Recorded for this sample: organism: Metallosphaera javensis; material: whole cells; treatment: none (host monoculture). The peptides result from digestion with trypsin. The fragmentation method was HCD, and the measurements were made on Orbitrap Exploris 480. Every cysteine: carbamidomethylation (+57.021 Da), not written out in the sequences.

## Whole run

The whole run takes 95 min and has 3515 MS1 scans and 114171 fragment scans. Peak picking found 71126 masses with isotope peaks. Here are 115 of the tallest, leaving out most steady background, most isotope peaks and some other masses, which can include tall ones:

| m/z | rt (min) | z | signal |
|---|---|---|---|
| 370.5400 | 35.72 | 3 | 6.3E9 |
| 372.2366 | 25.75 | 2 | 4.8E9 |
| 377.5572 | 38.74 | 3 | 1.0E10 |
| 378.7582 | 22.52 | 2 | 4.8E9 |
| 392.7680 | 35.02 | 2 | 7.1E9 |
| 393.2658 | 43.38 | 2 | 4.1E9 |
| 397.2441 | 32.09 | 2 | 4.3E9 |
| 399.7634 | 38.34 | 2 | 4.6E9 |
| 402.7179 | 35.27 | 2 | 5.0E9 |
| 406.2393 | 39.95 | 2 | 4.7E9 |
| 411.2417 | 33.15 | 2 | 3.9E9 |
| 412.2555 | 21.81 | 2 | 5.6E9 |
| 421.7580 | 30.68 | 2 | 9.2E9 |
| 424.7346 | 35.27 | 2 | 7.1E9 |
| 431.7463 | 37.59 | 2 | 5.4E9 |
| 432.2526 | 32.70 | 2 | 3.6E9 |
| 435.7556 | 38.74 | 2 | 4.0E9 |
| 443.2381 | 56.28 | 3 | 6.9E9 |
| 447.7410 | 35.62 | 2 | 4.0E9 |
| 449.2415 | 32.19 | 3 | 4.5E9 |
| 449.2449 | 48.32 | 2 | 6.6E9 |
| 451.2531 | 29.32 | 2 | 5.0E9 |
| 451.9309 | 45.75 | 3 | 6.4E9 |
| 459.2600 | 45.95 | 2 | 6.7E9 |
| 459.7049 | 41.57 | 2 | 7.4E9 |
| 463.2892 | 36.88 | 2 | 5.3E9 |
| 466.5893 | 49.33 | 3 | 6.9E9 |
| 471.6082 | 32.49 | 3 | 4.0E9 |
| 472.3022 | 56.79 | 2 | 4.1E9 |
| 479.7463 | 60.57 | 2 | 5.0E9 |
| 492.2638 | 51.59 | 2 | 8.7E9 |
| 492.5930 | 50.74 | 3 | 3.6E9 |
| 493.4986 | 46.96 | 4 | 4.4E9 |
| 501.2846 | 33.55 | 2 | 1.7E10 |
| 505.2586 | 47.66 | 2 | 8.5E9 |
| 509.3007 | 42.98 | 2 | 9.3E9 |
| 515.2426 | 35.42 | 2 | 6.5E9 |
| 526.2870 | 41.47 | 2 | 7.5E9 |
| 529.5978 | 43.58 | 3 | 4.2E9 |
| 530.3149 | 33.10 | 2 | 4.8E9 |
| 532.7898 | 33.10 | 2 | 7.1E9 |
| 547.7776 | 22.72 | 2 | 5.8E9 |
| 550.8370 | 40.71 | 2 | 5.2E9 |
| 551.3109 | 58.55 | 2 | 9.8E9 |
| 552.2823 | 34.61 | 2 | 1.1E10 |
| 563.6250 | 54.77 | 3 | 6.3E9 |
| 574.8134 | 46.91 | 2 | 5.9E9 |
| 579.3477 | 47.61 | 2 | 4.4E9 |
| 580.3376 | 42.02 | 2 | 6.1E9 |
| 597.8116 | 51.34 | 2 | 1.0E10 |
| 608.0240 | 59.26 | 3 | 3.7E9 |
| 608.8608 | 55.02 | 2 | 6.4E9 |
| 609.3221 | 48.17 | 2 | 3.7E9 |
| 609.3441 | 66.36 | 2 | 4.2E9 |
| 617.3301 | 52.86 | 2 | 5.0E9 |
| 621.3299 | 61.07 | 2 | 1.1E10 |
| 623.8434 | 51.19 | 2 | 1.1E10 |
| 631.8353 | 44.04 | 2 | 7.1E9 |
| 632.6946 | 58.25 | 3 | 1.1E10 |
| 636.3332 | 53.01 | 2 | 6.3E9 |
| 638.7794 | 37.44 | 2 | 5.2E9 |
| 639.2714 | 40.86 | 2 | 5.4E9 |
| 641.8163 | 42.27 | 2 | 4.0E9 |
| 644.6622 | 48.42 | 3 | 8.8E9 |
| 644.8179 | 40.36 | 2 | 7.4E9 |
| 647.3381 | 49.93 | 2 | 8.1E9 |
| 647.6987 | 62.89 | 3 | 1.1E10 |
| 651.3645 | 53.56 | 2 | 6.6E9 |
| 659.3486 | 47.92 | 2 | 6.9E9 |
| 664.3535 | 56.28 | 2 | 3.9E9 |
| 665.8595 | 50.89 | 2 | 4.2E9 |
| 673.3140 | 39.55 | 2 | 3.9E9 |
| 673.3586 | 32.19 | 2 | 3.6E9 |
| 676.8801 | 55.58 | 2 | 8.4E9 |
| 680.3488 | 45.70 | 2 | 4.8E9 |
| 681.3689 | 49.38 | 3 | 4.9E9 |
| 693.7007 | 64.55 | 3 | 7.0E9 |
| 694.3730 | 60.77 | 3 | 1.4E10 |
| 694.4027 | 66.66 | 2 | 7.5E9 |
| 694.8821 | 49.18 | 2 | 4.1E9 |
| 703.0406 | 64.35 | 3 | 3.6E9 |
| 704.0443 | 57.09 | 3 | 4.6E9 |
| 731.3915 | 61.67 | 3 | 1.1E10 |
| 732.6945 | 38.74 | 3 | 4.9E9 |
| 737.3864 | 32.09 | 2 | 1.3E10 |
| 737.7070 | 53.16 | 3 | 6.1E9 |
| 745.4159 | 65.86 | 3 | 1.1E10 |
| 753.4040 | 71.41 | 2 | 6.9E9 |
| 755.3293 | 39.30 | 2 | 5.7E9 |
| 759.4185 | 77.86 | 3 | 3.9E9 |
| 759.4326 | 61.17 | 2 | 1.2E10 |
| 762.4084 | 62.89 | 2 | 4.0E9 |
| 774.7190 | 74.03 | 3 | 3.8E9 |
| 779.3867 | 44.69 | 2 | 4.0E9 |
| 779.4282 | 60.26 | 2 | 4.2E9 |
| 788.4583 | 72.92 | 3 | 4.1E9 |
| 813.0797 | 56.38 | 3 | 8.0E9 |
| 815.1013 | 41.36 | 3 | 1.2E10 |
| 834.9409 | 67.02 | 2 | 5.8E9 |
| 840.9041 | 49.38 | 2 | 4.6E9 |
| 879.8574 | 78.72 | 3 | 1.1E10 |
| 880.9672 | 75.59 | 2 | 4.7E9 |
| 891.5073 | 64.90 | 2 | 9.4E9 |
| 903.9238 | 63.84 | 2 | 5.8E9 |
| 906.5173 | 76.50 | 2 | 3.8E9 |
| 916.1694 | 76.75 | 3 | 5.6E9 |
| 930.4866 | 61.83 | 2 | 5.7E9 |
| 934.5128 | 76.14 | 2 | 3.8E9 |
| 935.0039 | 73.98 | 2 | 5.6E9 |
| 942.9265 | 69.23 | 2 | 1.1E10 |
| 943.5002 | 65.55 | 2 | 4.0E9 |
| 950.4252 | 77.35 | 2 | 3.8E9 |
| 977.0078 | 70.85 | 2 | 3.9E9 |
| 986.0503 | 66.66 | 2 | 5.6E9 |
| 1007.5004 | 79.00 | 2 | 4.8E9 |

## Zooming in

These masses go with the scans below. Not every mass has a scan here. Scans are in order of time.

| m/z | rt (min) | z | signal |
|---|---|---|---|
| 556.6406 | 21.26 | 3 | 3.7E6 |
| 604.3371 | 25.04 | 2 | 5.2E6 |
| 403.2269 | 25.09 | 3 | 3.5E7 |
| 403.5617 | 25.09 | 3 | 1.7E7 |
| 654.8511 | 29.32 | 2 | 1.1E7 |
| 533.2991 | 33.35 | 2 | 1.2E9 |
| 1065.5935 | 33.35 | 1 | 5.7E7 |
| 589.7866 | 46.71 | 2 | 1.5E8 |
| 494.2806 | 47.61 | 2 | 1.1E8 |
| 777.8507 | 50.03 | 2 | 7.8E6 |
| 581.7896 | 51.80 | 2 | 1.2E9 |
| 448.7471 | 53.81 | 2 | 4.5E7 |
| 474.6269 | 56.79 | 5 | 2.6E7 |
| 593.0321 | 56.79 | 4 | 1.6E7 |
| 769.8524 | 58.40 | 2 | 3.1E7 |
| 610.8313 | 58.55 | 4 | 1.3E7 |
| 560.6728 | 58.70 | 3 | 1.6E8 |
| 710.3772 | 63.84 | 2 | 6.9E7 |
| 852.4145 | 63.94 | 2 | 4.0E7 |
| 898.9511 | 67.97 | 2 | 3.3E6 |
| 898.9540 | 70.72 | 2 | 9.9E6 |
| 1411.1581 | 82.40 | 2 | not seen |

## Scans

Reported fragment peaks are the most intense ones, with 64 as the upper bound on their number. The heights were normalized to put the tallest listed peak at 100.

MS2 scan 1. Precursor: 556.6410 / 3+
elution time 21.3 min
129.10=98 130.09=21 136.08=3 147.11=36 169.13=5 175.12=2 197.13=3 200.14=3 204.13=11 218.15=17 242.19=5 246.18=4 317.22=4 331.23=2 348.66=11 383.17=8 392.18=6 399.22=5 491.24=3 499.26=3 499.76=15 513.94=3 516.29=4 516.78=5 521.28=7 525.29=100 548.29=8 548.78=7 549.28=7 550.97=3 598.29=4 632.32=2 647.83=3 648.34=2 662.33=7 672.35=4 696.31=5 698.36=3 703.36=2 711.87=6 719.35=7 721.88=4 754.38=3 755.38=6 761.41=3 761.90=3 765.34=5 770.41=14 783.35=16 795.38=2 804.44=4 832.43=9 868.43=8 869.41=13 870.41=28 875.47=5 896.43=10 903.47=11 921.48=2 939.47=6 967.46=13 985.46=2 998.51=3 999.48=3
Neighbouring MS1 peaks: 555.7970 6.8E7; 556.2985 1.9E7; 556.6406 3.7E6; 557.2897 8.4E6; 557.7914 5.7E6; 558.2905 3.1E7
Sequence: KPVNDENQRLEVVK
Confidence: 0.90
Explained peaks: 129.10 (y1-H2O) | 147.11 (y1) | 130.09 (y1-NH3) | 770.41 (y13++) | 662.33 (b11++) | 711.87 (b12++) | 721.88 (y12++) | 246.18 (y2) | 672.35 (y11++) | 550.97 (precursor-NH3+++) | 513.94 (y13+++) | 761.90 (y13-NH3++) | 761.41 (b13++) | 703.36 (b12-NH3++)

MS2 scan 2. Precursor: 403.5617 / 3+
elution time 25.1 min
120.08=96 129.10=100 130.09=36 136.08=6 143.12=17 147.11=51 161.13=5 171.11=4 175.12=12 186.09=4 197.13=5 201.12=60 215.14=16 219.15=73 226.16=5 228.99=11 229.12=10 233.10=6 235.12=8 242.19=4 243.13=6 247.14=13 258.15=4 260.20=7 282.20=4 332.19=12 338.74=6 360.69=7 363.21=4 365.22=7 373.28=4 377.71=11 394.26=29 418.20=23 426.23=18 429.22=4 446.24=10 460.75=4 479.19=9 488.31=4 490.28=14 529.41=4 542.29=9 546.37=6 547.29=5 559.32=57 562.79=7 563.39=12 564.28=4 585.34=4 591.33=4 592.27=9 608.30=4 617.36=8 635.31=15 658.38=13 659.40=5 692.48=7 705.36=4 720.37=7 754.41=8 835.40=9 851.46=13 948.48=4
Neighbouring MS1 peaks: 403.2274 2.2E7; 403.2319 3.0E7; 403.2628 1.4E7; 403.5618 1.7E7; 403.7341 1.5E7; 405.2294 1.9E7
Sequence: DLKPHEDILK selected as M+1
Confidence: 0.99
Explained peaks: 129.10 (y1-H2O) | 201.12 (a2) | 147.11 (y1) | 130.09 (y1-NH3) | 418.20 (b7++) | 426.23 (y7++) | 490.28 (y8++) | 851.46 (y7) | 377.71 (y6++) | 229.12 (b2) | 835.40 (b7) | 479.19 (int(PHED)) | 592.27 (int(PHEDI)) | 754.41 (y6) | 617.36 (y5) | 720.37 (b6) | 360.69 (b6++) | 260.20 (y2) | 363.21 (int(KPH)) | 591.33 (b5) | 705.36 (int(PHEDIL)) | 488.31 (y4) | 242.19 (y2-H2O) | 948.48 (b8) | 373.28 (y3)

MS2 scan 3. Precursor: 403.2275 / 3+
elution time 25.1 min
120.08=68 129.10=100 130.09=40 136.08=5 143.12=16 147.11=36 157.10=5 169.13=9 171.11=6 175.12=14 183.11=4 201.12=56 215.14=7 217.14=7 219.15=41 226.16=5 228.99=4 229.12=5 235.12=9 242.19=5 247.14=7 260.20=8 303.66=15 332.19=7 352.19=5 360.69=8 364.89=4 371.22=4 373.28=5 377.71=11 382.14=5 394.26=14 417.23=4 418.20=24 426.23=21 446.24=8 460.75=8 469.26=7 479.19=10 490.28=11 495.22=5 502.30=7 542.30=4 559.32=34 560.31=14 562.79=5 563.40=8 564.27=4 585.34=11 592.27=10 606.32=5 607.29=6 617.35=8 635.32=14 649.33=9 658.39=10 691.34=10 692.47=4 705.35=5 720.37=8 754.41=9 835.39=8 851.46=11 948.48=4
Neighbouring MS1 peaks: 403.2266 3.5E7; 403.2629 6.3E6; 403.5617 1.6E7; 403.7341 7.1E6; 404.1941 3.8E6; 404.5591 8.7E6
Sequence: DLKPHEDILK
Confidence: 0.99
Explained peaks: 129.10 (y1-H2O) | 201.12 (a2) | 130.09 (y1-NH3) | 147.11 (y1) | 418.20 (b7++) | 426.23 (y7++) | 851.46 (y7) | 490.28 (y8++) | 377.71 (y6++) | 479.19 (int(PHED)) | 592.27 (int(PHEDI)) | 754.41 (y6) | 360.69 (b6++) | 260.20 (y2) | 617.35 (y5) | 720.37 (b6) | 835.39 (b7) | 373.28 (y3) | 229.12 (b2) | 705.35 (int(PHEDIL)) | 495.22 (int(HEDI)) | 242.19 (y2-H2O) | 382.14 (int(HED)) | 417.23 (y7-H2O++) | 364.89 (y9+++) | 948.48 (b8)

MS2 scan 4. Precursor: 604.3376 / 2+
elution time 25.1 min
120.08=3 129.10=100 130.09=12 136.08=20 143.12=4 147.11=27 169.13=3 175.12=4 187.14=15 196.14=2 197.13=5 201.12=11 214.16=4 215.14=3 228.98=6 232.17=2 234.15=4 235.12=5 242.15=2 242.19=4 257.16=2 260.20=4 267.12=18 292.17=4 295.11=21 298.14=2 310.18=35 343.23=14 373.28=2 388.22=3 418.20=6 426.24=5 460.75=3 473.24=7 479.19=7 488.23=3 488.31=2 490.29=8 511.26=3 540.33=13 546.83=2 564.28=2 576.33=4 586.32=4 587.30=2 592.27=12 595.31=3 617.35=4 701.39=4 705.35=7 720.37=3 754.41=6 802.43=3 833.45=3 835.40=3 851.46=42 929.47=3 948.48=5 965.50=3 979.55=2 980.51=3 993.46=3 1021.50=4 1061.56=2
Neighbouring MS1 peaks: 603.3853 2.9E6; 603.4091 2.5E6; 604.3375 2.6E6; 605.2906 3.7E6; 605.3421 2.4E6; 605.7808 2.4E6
The same neutral mass as scan 3, at another charge and at about the same time. Recurring here: scan 3's y1, y2, y3, y5, y6, y7, y7++ and y8++.
Sequence: DLKPHEDILK
Confidence: 0.99
Explained peaks: 129.10 (y1-H2O) | 851.46 (y7) | 147.11 (y1) | 592.27 (int(PHEDI)) | 130.09 (y1-NH3) | 201.12 (a2) | 490.29 (y8++) | 479.19 (int(PHED)) | 418.20 (b7++) | 754.41 (y6) | 948.48 (b8) | 426.24 (y7++) | 617.35 (y5) | 242.19 (y2-H2O) | 260.20 (y2) | 835.40 (b7) | 833.45 (y7-H2O) | 720.37 (b6) | 979.55 (y8) | 1061.56 (b9) | 488.31 (y4) | 373.28 (y3) | 546.83 (y9++)

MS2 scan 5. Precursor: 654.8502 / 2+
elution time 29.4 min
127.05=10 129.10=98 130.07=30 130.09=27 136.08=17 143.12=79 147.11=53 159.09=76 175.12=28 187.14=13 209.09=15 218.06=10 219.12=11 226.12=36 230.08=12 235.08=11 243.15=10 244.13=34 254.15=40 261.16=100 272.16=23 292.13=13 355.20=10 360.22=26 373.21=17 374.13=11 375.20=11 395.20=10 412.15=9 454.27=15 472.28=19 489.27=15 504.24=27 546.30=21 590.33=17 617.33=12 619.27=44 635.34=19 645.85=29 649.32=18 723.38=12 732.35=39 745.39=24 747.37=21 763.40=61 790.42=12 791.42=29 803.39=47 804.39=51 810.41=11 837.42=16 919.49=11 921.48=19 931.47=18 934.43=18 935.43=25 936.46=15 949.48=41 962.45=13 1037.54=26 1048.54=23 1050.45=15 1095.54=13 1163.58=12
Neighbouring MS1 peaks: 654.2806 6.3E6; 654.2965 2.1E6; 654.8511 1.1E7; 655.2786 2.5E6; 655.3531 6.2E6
Sequence: no reliable match

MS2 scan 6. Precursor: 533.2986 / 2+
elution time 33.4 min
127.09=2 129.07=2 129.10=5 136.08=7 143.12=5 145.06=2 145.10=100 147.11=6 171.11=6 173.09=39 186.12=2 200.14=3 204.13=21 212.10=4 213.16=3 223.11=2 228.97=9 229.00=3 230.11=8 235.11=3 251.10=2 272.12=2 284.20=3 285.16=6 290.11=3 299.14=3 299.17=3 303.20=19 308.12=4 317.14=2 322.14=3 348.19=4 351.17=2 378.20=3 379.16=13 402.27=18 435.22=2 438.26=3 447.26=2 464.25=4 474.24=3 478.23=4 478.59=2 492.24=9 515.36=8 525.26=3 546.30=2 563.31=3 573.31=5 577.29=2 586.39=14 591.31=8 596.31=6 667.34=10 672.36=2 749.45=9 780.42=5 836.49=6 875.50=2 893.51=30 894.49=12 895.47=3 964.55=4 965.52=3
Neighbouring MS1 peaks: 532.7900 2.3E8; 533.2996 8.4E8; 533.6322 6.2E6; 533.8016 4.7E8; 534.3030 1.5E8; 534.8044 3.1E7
Sequence: TAGSYAIVVGK
Confidence: 0.99
Explained peaks: 145.10 (a2) | 173.09 (b2) | 893.51 (y9) | 204.13 (y2) | 303.20 (y3) | 402.27 (y4) | 586.39 (y6) | 379.16 (int(AGSY)) | 749.45 (y7) | 515.36 (y5) | 230.11 (b3) | 136.08 (immonium Y) | 147.11 (y1) | 836.49 (y8) | 129.10 (y1-H2O) | 212.10 (b3-H2O) | 308.12 (int(GSY)) | 348.19 (int(YAI)) | 964.55 (y10) | 299.14 (b4-H2O) | 235.11 (int(YA)) | 290.11 (int(GSY-H2O)) | 284.20 (int(AIV)) | 438.26 (y9-H2O++) | 322.14 (int(SYA)) | 213.16 (int(IV)) | 223.11 (int(SY-CO)) | 145.06 (int(GS)) | 251.10 (int(SY)) | 129.07 (int(AG)) | 875.50 (y9-H2O) | 317.14 (b4) | 447.26 (y9++) | 186.12 (y2-H2O)

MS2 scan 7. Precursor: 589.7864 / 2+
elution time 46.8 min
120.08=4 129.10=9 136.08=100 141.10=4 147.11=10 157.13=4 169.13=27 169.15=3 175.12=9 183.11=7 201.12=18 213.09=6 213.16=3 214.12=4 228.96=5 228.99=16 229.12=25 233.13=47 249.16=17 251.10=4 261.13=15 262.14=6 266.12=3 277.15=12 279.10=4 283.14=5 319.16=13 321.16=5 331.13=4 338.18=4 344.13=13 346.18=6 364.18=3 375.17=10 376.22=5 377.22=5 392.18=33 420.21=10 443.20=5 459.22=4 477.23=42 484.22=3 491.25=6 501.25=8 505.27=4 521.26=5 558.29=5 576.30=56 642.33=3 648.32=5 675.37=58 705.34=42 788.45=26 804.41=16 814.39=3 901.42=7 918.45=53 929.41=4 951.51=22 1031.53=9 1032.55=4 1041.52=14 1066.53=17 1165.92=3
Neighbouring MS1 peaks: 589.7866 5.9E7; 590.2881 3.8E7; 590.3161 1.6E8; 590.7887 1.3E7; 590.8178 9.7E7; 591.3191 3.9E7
Sequence: M[Oxidation]INVGFYYR
Confidence: 0.99
Explained peaks: 136.08 (immonium Y) | 918.45 (y7) | 233.13 (a2) | 705.34 (y5) | 804.41 (y6) | 261.13 (b2) | 375.17 (b3) | 175.12 (y1) | 1031.53 (y8) | 501.25 (y3) | 901.42 (y7-NH3) | 648.32 (y4) | 321.16 (y2-NH3) | 338.18 (y2) | 120.08 (immonium F) | 484.22 (y3-NH3)

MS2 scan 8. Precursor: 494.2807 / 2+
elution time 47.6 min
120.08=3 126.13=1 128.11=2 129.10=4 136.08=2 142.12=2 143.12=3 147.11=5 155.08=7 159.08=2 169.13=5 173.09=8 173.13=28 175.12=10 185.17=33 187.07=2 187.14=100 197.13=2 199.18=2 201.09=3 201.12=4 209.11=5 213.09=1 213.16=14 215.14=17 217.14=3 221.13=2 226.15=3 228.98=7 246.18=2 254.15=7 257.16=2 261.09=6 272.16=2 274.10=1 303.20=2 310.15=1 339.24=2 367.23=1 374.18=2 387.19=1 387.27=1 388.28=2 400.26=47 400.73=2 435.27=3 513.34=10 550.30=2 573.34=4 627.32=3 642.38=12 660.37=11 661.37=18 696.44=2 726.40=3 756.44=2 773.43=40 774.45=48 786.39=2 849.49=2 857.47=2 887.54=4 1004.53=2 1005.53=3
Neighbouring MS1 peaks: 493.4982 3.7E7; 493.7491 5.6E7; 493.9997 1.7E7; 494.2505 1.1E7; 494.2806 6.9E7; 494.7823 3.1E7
Sequence: TLMEIPGVK
Confidence: 0.99
Explained peaks: 187.14 (a2) | 400.26 (y4) | 773.43 (y7) | 215.14 (b2) | 642.38 (y6) | 513.34 (y5) | 254.15 (int(PGV)) | 155.08 (int(PG)) | 261.09 (int(ME)) | 147.11 (y1) | 129.10 (y1-H2O) | 374.18 (int(LME)) | 246.18 (y2) | 197.13 (b2-H2O) | 303.20 (y3) | 367.23 (int(IPGV))
Likely interfering peptide: SIAEGETAHAFGHLDFIR, charge 4, m/z 493.50; its peaks: 175.12 (y1) | 201.12 (b2) | 272.16 (b3) | 435.27 (y3) | 550.30 (y4) | 857.47 (y7) | 1004.53 (y8)

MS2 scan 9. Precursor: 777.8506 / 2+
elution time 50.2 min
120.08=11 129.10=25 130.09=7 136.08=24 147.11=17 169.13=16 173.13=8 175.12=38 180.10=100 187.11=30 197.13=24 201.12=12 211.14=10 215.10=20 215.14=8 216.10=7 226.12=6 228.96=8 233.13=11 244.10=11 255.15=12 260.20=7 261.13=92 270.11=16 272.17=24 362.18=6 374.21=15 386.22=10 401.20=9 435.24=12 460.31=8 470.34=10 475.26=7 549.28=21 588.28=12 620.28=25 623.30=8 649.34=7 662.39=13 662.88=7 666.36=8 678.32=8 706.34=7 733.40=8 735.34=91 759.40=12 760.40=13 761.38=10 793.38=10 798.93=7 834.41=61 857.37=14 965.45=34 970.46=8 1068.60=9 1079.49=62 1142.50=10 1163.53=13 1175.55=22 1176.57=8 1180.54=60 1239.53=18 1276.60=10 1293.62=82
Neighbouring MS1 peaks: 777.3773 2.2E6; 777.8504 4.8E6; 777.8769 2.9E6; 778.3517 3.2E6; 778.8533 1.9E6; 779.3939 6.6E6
Sequence: DVTPGDISM[Oxidation]GMPYR
Confidence: 0.95
Explained peaks: 175.12 (y1) | 187.11 (a2) | 620.28 (y11++) | 136.08 (immonium Y) | 215.10 (b2) | 1239.53 (y11) | 857.37 (y7) | 435.24 (y3) | 793.38 (y7-CH4SO) | 1276.60 (y12-CH4SO) | 1142.50 (y10) | 970.46 (y8) | 623.30 (y5) | 706.34 (y6-CH4SO)

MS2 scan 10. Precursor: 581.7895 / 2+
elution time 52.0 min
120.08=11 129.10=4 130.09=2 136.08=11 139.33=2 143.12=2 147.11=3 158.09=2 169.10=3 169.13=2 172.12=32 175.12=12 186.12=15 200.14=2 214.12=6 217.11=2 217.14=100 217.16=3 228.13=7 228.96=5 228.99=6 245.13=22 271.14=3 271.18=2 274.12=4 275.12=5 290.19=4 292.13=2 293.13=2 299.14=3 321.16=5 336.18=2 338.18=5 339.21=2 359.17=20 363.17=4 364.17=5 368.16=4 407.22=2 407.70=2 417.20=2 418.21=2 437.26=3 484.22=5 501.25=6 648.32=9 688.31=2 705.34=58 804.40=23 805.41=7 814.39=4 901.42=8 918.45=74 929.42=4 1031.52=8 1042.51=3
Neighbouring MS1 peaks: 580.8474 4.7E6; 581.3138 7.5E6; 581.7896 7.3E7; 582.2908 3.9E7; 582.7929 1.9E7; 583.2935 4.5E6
Compared with scan 7, the neutral mass is about 15.99 Da lighter. Shared peaks include that scan's y1, y2, y3, y4, y5, y6, y7 and y8. Moved by the same mass: scan 7's b2 to 245.13, b3 to 359.17.
Sequence: MINVGFYYR
Confidence: 0.99
Explained peaks: 217.14 (a2) | 918.45 (y7) | 705.34 (y5) | 804.40 (y6) | 245.13 (b2) | 359.17 (b3) | 186.12 (int(NV-CO)) | 175.12 (y1) | 120.08 (immonium F) | 136.08 (immonium Y) | 648.32 (y4) | 1031.52 (y8) | 901.42 (y7-NH3) | 228.13 (int(IN)) | 214.12 (int(NV)) | 501.25 (y3) | 321.16 (y2-NH3) | 338.18 (y2) | 484.22 (y3-NH3) | 368.16 (int(GFY)) | 271.14 (int(NVG)) | 158.09 (y1-NH3) | 688.31 (y5-NH3) | 200.14 (int(IN-CO))

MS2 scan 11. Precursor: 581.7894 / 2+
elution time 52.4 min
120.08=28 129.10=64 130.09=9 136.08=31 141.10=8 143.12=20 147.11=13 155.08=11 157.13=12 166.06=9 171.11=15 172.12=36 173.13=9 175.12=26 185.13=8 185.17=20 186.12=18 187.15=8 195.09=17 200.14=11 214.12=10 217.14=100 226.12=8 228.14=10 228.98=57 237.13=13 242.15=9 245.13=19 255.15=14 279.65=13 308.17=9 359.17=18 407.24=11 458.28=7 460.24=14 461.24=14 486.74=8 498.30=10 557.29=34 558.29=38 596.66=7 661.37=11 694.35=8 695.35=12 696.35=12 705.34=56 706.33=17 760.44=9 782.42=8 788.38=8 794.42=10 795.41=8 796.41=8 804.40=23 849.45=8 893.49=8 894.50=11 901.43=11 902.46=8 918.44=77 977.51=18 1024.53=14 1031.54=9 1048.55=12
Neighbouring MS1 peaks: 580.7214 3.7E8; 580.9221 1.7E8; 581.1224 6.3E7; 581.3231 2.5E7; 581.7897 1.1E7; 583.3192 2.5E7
Same precursor as scan 10 and at about the same time. Shared peaks include that scan's b2, b3, y1, y5, y6, y7 and y8.
Sequence: MINVGFYYR
Confidence: 0.99
Explained peaks: 217.14 (a2) | 918.44 (y7) | 705.34 (y5) | 136.08 (immonium Y) | 120.08 (immonium F) | 175.12 (y1) | 804.40 (y6) | 245.13 (b2) | 359.17 (b3) | 1031.54 (y8)

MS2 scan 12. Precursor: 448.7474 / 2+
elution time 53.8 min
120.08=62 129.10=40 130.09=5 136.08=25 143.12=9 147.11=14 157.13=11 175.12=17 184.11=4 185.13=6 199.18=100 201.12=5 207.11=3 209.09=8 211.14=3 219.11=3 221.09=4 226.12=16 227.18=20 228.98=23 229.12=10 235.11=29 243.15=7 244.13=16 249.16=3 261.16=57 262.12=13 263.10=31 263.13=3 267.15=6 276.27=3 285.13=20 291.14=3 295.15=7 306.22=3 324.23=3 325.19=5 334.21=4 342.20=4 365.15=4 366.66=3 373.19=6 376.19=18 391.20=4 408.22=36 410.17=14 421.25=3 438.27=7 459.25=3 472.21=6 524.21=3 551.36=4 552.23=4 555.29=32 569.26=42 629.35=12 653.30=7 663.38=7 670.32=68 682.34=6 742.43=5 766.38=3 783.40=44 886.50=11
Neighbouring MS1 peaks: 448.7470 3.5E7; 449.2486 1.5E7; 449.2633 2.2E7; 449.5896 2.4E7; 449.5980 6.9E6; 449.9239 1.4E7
Sequence: ILDFFNK
Confidence: 0.99
Explained peaks: 199.18 (a2) | 670.32 (y5) | 120.08 (immonium F) | 261.16 (y2) | 783.40 (y6) | 129.10 (y1-H2O) | 408.22 (y3) | 555.29 (y4) | 263.10 (int(DF)) | 235.11 (int(DF-CO)) | 227.18 (b2) | 376.19 (int(LDF)) | 244.13 (y2-NH3) | 410.17 (int(DFF)) | 147.11 (y1) | 262.12 (int(FN)) | 229.12 (int(LD)) | 295.15 (int(FF)) | 243.15 (y2-H2O) | 267.15 (int(FF-CO)) | 201.12 (int(LD-CO)) | 130.09 (y1-NH3) | 391.20 (y3-NH3) | 342.20 (b3) | 766.38 (y6-NH3)
Likely interfering peptide: NPILLLIPCHR, charge 3, m/z 449.26; its peaks: 175.12 (y1) | 325.19 (b3) | 438.27 (b4) | 472.21 (y3) | 551.36 (b5) | 569.26 (y4) | 682.34 (y5)

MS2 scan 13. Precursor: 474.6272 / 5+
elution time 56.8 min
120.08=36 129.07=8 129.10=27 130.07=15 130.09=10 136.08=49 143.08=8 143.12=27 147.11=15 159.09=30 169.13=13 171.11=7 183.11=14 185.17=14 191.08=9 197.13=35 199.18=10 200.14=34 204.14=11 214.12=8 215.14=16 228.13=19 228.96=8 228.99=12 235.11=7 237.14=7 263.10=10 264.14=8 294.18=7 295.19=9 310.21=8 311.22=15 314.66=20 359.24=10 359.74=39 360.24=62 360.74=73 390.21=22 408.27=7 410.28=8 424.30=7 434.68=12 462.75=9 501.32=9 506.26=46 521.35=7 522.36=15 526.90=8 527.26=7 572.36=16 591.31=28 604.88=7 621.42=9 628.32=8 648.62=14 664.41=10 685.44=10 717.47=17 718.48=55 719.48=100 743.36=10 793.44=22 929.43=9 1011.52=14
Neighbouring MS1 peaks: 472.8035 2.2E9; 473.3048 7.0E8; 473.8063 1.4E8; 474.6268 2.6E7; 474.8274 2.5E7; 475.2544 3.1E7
Sequence: no peptide assigned

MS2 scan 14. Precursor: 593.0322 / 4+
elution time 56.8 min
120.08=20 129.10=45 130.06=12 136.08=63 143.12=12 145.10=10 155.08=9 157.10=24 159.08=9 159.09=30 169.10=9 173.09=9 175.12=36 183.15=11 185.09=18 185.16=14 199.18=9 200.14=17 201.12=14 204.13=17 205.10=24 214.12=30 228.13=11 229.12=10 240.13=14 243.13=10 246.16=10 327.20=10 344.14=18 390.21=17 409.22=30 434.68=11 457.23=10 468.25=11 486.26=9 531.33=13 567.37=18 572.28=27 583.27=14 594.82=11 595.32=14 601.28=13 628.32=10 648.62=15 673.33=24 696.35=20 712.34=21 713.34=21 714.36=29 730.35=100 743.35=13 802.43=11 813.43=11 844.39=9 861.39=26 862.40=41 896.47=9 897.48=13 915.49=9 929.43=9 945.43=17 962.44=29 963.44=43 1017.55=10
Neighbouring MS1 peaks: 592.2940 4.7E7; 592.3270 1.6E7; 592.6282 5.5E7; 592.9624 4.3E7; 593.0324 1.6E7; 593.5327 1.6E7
Sequence: unknown

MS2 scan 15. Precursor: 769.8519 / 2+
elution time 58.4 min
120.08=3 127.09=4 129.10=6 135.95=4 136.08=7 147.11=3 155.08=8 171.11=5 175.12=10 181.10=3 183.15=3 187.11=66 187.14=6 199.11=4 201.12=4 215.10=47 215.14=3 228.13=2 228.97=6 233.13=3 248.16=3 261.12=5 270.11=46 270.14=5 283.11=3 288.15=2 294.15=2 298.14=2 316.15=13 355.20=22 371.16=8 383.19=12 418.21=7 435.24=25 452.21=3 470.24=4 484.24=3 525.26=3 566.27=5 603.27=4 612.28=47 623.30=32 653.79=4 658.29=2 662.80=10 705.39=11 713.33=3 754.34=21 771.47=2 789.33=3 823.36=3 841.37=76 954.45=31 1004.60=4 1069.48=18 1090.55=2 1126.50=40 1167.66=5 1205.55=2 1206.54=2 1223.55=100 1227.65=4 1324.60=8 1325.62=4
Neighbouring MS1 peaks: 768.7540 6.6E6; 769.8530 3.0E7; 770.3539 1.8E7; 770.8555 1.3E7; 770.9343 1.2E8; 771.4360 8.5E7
Against scan 9, the neutral mass is about 16.00 Da lighter. Shared peaks include scan 9's b2, y1, y3 and y5. Moved by the same mass, divided by the ion's charge: that scan's y7 to 841.37, y8 to 954.45, y10 to 1126.50, y11 to 1223.55, y11++ to 612.28.
Sequence: DVTPGDISMGMPYR
Confidence: 0.99
Explained peaks: 1223.55 (y11) | 841.37 (y7) | 187.11 (a2) | 612.28 (y11++) | 215.10 (b2) | 270.11 (int(PGD)) | 1126.50 (y10) | 623.30 (y5) | 954.45 (y8) | 435.24 (y3) | 355.20 (int(VTPG)) | 754.34 (y6) | 1069.48 (y9) | 316.15 (b3) | 383.19 (int(PGDI)) | 175.12 (y1) | 662.80 (y12++) | 155.08 (int(PG)) | 1324.60 (y12) | 371.16 (int(TPGD)) | 136.08 (immonium Y) | 418.21 (y3-NH3) | 171.11 (int(TP-CO)) | 566.27 (y4) | 261.12 (int(PY)) | 603.27 (y11-H2O++) | 127.09 (int(PG-CO)) | 201.12 (int(VT)) | 199.11 (int(TP)) | 653.79 (y12-H2O++) | 233.13 (int(PY-CO)) | 181.10 (int(TP-H2O)) | 452.21 (b5-H2O) | 823.36 (y7-H2O) | 288.15 (a3) | 1206.54 (y11-NH3) | 298.14 (b3-H2O) | 1205.55 (y11-H2O)

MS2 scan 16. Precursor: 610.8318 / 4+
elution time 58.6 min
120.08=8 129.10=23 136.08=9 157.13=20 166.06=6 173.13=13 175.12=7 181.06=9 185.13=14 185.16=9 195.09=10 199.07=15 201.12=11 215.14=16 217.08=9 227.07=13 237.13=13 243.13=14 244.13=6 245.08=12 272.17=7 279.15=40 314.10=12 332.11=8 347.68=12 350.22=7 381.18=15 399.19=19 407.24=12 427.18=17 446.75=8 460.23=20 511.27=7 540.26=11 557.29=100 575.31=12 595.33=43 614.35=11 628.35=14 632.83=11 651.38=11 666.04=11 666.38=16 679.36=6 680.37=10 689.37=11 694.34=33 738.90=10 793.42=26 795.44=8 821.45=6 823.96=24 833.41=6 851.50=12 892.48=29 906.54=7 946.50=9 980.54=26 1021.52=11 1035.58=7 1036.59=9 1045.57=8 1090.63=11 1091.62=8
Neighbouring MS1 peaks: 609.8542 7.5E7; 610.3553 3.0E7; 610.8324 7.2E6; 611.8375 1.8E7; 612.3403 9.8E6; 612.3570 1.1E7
Sequence: EDSILVHGLVLDKEVVHPGMPR
Confidence: 0.99
Explained peaks: 557.29 (y5) | 595.33 (y16+++) | 279.15 (y5++) | 694.34 (y6) | 892.48 (y8) | 823.96 (y15++) | 460.23 (y4) | 427.18 (b4-H2O) | 666.38 (y18+++ M+1) | 628.35 (y17+++) | 173.13 (int(SI-CO)) | 227.07 (b2-H2O) | 237.13 (int(VH)) | 347.68 (y6++) | 314.10 (b3-H2O) | 575.31 (y10++) | 407.24 (int(LVHG)) | 245.08 (b2) | 201.12 (int(SI)) | 666.04 (y18+++) | 1021.52 (y9) | 540.26 (b5-H2O) | 632.83 (y11++) | 689.37 (y12++) | 680.37 (y12-H2O++) | 195.09 (int(HG)) | 738.90 (y13++) | 217.08 (a2) | 946.50 (b9-H2O) | 446.75 (y8++) | 332.11 (b3) | 1045.57 (b10-H2O) | 795.44 (y14++) | 350.22 (int(LVH)) | 175.12 (y1) | 272.17 (y2) | 511.27 (y9++) | 833.41 (b8-H2O) | 244.13 (int(DK))

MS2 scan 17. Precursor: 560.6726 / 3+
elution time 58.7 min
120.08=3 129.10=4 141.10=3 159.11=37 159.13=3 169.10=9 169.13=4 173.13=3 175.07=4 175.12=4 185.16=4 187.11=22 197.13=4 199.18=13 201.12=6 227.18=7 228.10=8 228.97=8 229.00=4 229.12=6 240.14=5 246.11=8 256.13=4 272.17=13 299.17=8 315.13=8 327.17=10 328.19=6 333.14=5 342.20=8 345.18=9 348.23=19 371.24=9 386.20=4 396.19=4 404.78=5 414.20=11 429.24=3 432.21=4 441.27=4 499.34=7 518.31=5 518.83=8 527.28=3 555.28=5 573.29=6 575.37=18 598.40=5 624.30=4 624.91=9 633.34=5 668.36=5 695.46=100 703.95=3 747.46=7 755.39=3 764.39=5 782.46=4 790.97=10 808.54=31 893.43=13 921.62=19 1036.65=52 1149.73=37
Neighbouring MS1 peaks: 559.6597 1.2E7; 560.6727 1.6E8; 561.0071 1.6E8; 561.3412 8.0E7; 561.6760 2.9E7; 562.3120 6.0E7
Sequence: VSSGTVIDILPVKVPR
Confidence: 0.99
Explained peaks: 695.46 (y6) | 1036.65 (y9) | 1149.73 (y10) | 159.11 (a2) | 808.54 (y7) | 187.11 (b2) | 348.23 (y6++) | 921.62 (y8) | 575.37 (y10++) | 199.18 (int(IL-CO)) | 272.17 (y2) | 414.20 (b5-H2O) | 790.97 (y15++) | 169.10 (b2-H2O) | 371.24 (y3) | 624.91 (y11++) | 345.18 (int(SGTV)) | 228.10 (int(SGT-H2O)) | 246.11 (int(SGT)) | 342.20 (int(IDI)) | 518.83 (y9++) | 499.34 (y4) | 227.18 (int(IL)) | 747.46 (y14++) | 328.19 (int(VID)) | 201.12 (int(TV)) | 229.12 (int(ID)) | 404.78 (y7++) | 333.14 (int(SSGT)) | 598.40 (y5) | 256.13 (b3-H2O) | 432.21 (b5) | 169.13 (int(PV-CO)) | 175.12 (y1) | 175.07 (int(SS)) | 782.46 (y15-NH3++) | 197.13 (int(PV)) | 429.24 (int(TVID)) | 173.13 (int(TV-CO)) | 703.95 (y13++)

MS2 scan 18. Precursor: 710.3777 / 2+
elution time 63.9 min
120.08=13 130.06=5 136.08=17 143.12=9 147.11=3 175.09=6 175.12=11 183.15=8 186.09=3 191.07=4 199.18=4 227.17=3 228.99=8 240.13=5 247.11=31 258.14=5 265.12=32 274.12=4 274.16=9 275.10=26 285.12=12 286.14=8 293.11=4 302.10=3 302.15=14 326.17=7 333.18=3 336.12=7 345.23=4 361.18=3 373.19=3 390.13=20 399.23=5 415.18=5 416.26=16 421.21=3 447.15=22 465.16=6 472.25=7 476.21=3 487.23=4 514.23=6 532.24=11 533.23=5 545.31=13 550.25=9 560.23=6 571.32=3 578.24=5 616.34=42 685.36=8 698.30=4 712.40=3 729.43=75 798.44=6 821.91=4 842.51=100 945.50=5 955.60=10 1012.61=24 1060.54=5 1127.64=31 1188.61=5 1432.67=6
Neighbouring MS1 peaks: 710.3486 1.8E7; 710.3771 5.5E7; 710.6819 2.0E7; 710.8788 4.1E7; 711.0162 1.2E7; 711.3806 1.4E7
Sequence: EYDGIILAEAGLR
Confidence: 0.99
Explained peaks: 842.51 (y8) | 729.43 (y7) | 616.34 (y6) | 265.12 (a2) | 1127.64 (y11) | 275.10 (b2-H2O) | 1012.61 (y10) | 447.15 (b4-H2O) | 390.13 (b3-H2O) | 136.08 (immonium Y) | 416.26 (y4) | 545.31 (y5) | 175.12 (y1) | 955.60 (y9) | 550.25 (a5) | 286.14 (int(DGI)) | 336.12 (int(YDG)) | 465.16 (b4) | 560.23 (b5-H2O) | 399.23 (y4-NH3) | 578.24 (b5) | 293.11 (b2) | 199.18 (int(II-CO)) | 345.23 (y3) | 227.17 (int(II)) | 712.40 (y7-NH3)

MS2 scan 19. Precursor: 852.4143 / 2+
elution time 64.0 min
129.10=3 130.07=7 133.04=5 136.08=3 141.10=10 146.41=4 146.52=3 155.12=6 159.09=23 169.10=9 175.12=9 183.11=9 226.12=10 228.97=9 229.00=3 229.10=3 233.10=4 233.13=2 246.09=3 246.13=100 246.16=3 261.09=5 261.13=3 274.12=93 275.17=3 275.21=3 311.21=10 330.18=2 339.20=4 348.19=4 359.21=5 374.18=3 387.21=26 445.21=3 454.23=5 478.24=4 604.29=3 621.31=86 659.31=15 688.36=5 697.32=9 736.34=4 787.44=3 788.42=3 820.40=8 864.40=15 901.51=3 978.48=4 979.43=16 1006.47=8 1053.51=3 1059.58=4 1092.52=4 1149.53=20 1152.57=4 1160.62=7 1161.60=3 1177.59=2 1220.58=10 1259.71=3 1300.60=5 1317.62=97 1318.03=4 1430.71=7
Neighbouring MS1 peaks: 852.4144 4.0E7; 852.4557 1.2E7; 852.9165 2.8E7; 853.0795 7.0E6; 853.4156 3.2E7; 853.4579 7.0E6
Sequence: CLIPAGIDQDPYWR
Confidence: 0.99
Explained peaks: 246.13 (a2) | 1317.62 (y11) | 274.12 (b2) | 621.31 (y4) | 387.21 (b3) | 159.09 (immonium W) | 1149.53 (y9) | 979.43 (y7) | 864.40 (y6) | 659.31 (y11++) | 1220.58 (y10) | 226.12 (int(PAG)) | 141.10 (int(PA-CO)) | 175.12 (y1) | 169.10 (int(PA)) | 1430.71 (y12) | 359.21 (a3) | 454.23 (int(PAGID)) | 1300.60 (y11-NH3) | 133.04 (a1) | 339.20 (int(IPAG)) | 736.34 (y5) | 1092.52 (y8) | 604.29 (y4-NH3) | 261.13 (int(PY)) | 136.08 (immonium Y) | 233.13 (int(PY-CO))

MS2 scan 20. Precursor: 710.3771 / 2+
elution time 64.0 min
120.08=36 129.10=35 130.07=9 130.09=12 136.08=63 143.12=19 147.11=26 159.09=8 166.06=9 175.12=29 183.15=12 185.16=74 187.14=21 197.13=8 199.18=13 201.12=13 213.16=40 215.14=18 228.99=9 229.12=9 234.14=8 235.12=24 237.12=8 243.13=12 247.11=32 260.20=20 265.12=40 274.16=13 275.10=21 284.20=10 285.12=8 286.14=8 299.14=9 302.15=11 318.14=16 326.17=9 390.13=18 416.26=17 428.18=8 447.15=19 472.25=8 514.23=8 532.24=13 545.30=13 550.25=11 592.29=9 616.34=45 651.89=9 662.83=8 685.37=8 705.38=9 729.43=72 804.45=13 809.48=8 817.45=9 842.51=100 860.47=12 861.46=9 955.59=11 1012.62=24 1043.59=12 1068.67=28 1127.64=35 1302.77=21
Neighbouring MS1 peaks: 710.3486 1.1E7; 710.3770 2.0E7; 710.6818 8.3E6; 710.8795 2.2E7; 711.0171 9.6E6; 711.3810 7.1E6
Same precursor as scan 18 and at about the same time. Shared peaks include scan 18's y4, y5, y6, y7, y8, y9, y10 and y11.
Sequence: EYDGIILAEAGLR
Confidence: 0.99
Explained peaks: 842.51 (y8) | 729.43 (y7) | 136.08 (immonium Y) | 616.34 (y6) | 265.12 (a2) | 1127.64 (y11) | 175.12 (y1) | 1012.62 (y10) | 275.10 (b2-H2O) | 447.15 (b4-H2O) | 390.13 (b3-H2O) | 416.26 (y4) | 545.30 (y5) | 955.59 (y9) | 284.20 (int(GII)) | 286.14 (int(DGI))

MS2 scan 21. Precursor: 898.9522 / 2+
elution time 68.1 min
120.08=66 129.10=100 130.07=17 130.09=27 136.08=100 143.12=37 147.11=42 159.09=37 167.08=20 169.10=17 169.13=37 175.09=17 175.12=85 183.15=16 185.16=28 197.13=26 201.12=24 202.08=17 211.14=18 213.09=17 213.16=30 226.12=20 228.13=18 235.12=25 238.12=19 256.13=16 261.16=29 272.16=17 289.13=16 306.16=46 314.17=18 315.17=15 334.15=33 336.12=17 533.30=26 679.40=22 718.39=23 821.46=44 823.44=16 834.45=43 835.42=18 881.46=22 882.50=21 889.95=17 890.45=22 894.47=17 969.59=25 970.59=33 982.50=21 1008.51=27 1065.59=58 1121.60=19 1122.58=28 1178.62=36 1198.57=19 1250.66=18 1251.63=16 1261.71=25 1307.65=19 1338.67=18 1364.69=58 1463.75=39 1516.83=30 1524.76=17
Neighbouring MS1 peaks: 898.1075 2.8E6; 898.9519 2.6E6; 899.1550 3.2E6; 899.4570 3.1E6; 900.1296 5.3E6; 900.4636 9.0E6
Sequence: WFVGGELNASYLAVDR
Confidence: 0.99
Explained peaks: 136.08 (immonium Y) | 175.12 (y1) | 120.08 (immonium F) | 1364.69 (y13) | 306.16 (a2) | 1463.75 (y14) | 159.09 (immonium W) | 334.15 (b2) | 1008.51 (y9) | 718.39 (y6-H2O) | 890.45 (precursor-NH3++) | 1121.60 (y10) | 1307.65 (y12) | 1250.66 (y11) | 889.95 (precursor-H2O++) | 894.47 (y8) | 823.44 (y7)

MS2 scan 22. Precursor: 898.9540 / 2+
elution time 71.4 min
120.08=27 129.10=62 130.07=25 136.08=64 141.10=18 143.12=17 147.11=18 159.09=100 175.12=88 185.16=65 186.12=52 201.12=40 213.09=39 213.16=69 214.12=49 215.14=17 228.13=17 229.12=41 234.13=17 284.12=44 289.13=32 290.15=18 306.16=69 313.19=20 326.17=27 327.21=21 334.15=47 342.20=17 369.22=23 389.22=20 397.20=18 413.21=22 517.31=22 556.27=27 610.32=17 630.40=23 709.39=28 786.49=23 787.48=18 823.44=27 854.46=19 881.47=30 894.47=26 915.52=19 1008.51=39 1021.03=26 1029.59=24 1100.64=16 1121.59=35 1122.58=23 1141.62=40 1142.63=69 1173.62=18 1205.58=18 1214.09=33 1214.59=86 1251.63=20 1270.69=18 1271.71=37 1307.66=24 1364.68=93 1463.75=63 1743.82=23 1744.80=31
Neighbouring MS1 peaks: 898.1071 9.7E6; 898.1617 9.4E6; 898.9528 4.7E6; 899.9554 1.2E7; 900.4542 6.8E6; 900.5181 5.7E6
The same precursor as scan 21, but 3 min later. The peaks in common include scan 21's y1, y7, y8, y9, y10, y12, y13 and y14.
Sequence: WFVGGELNASYLAVDR
Confidence: 0.99
Explained peaks: 159.09 (immonium W) | 1364.68 (y13) | 175.12 (y1) | 306.16 (a2) | 136.08 (immonium Y) | 1463.75 (y14) | 214.12 (int(VGG)) | 334.15 (b2) | 1008.51 (y9) | 1121.59 (y10) | 823.44 (y7) | 120.08 (immonium F) | 894.47 (y8) | 1307.66 (y12) | 389.22 (y3) | 290.15 (y2)

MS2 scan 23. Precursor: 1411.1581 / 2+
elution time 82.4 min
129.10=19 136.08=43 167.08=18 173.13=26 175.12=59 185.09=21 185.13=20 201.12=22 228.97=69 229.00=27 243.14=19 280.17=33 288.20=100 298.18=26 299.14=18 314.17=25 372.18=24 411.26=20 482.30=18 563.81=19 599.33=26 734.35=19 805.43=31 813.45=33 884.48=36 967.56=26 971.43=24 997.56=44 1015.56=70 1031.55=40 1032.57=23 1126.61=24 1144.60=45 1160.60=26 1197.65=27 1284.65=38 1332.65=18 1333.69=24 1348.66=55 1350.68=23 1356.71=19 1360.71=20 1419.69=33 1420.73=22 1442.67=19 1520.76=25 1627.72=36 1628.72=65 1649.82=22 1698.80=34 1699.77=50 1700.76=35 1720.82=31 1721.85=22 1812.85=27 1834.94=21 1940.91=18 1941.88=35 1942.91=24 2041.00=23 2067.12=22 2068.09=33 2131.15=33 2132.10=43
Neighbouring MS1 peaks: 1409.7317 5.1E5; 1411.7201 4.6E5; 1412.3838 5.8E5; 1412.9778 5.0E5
Sequence: YYLDNLVELAGEDLEITACEFGMR
Confidence: 0.45
Explained peaks: 1628.72 (y14 M+1) | 175.12 (y1) | 136.08 (immonium Y) | 1627.72 (y14) | 1720.82 (b15-NH3) | 299.14 (a2) | 1940.91 (y17)

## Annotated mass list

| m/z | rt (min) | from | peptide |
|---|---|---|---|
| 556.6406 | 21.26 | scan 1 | KPVNDENQRLEVVK |
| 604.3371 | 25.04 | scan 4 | DLKPHEDILK |
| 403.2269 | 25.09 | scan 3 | DLKPHEDILK |
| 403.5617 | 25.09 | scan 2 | DLKPHEDILK selected as M+1 |
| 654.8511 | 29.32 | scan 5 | not assigned |
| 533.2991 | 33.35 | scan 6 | TAGSYAIVVGK |
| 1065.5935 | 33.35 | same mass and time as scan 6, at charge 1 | TAGSYAIVVGK |
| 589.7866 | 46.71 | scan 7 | M[Oxidation]INVGFYYR |
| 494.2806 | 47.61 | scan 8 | TLMEIPGVK |
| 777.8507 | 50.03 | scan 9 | DVTPGDISM[Oxidation]GMPYR |
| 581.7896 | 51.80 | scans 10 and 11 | MINVGFYYR |
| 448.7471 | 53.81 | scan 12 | ILDFFNK |
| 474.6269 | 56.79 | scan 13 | not assigned |
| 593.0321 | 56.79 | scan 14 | not assigned |
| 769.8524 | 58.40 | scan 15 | DVTPGDISMGMPYR |
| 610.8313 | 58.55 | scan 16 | EDSILVHGLVLDKEVVHPGMPR |
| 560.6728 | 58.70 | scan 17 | VSSGTVIDILPVKVPR |
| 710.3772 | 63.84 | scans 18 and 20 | EYDGIILAEAGLR |
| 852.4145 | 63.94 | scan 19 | CLIPAGIDQDPYWR |
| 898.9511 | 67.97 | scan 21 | WFVGGELNASYLAVDR |
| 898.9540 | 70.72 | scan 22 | WFVGGELNASYLAVDR |
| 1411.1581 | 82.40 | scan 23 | YYLDNLVELAGEDLEITACEFGMR (only a guess) |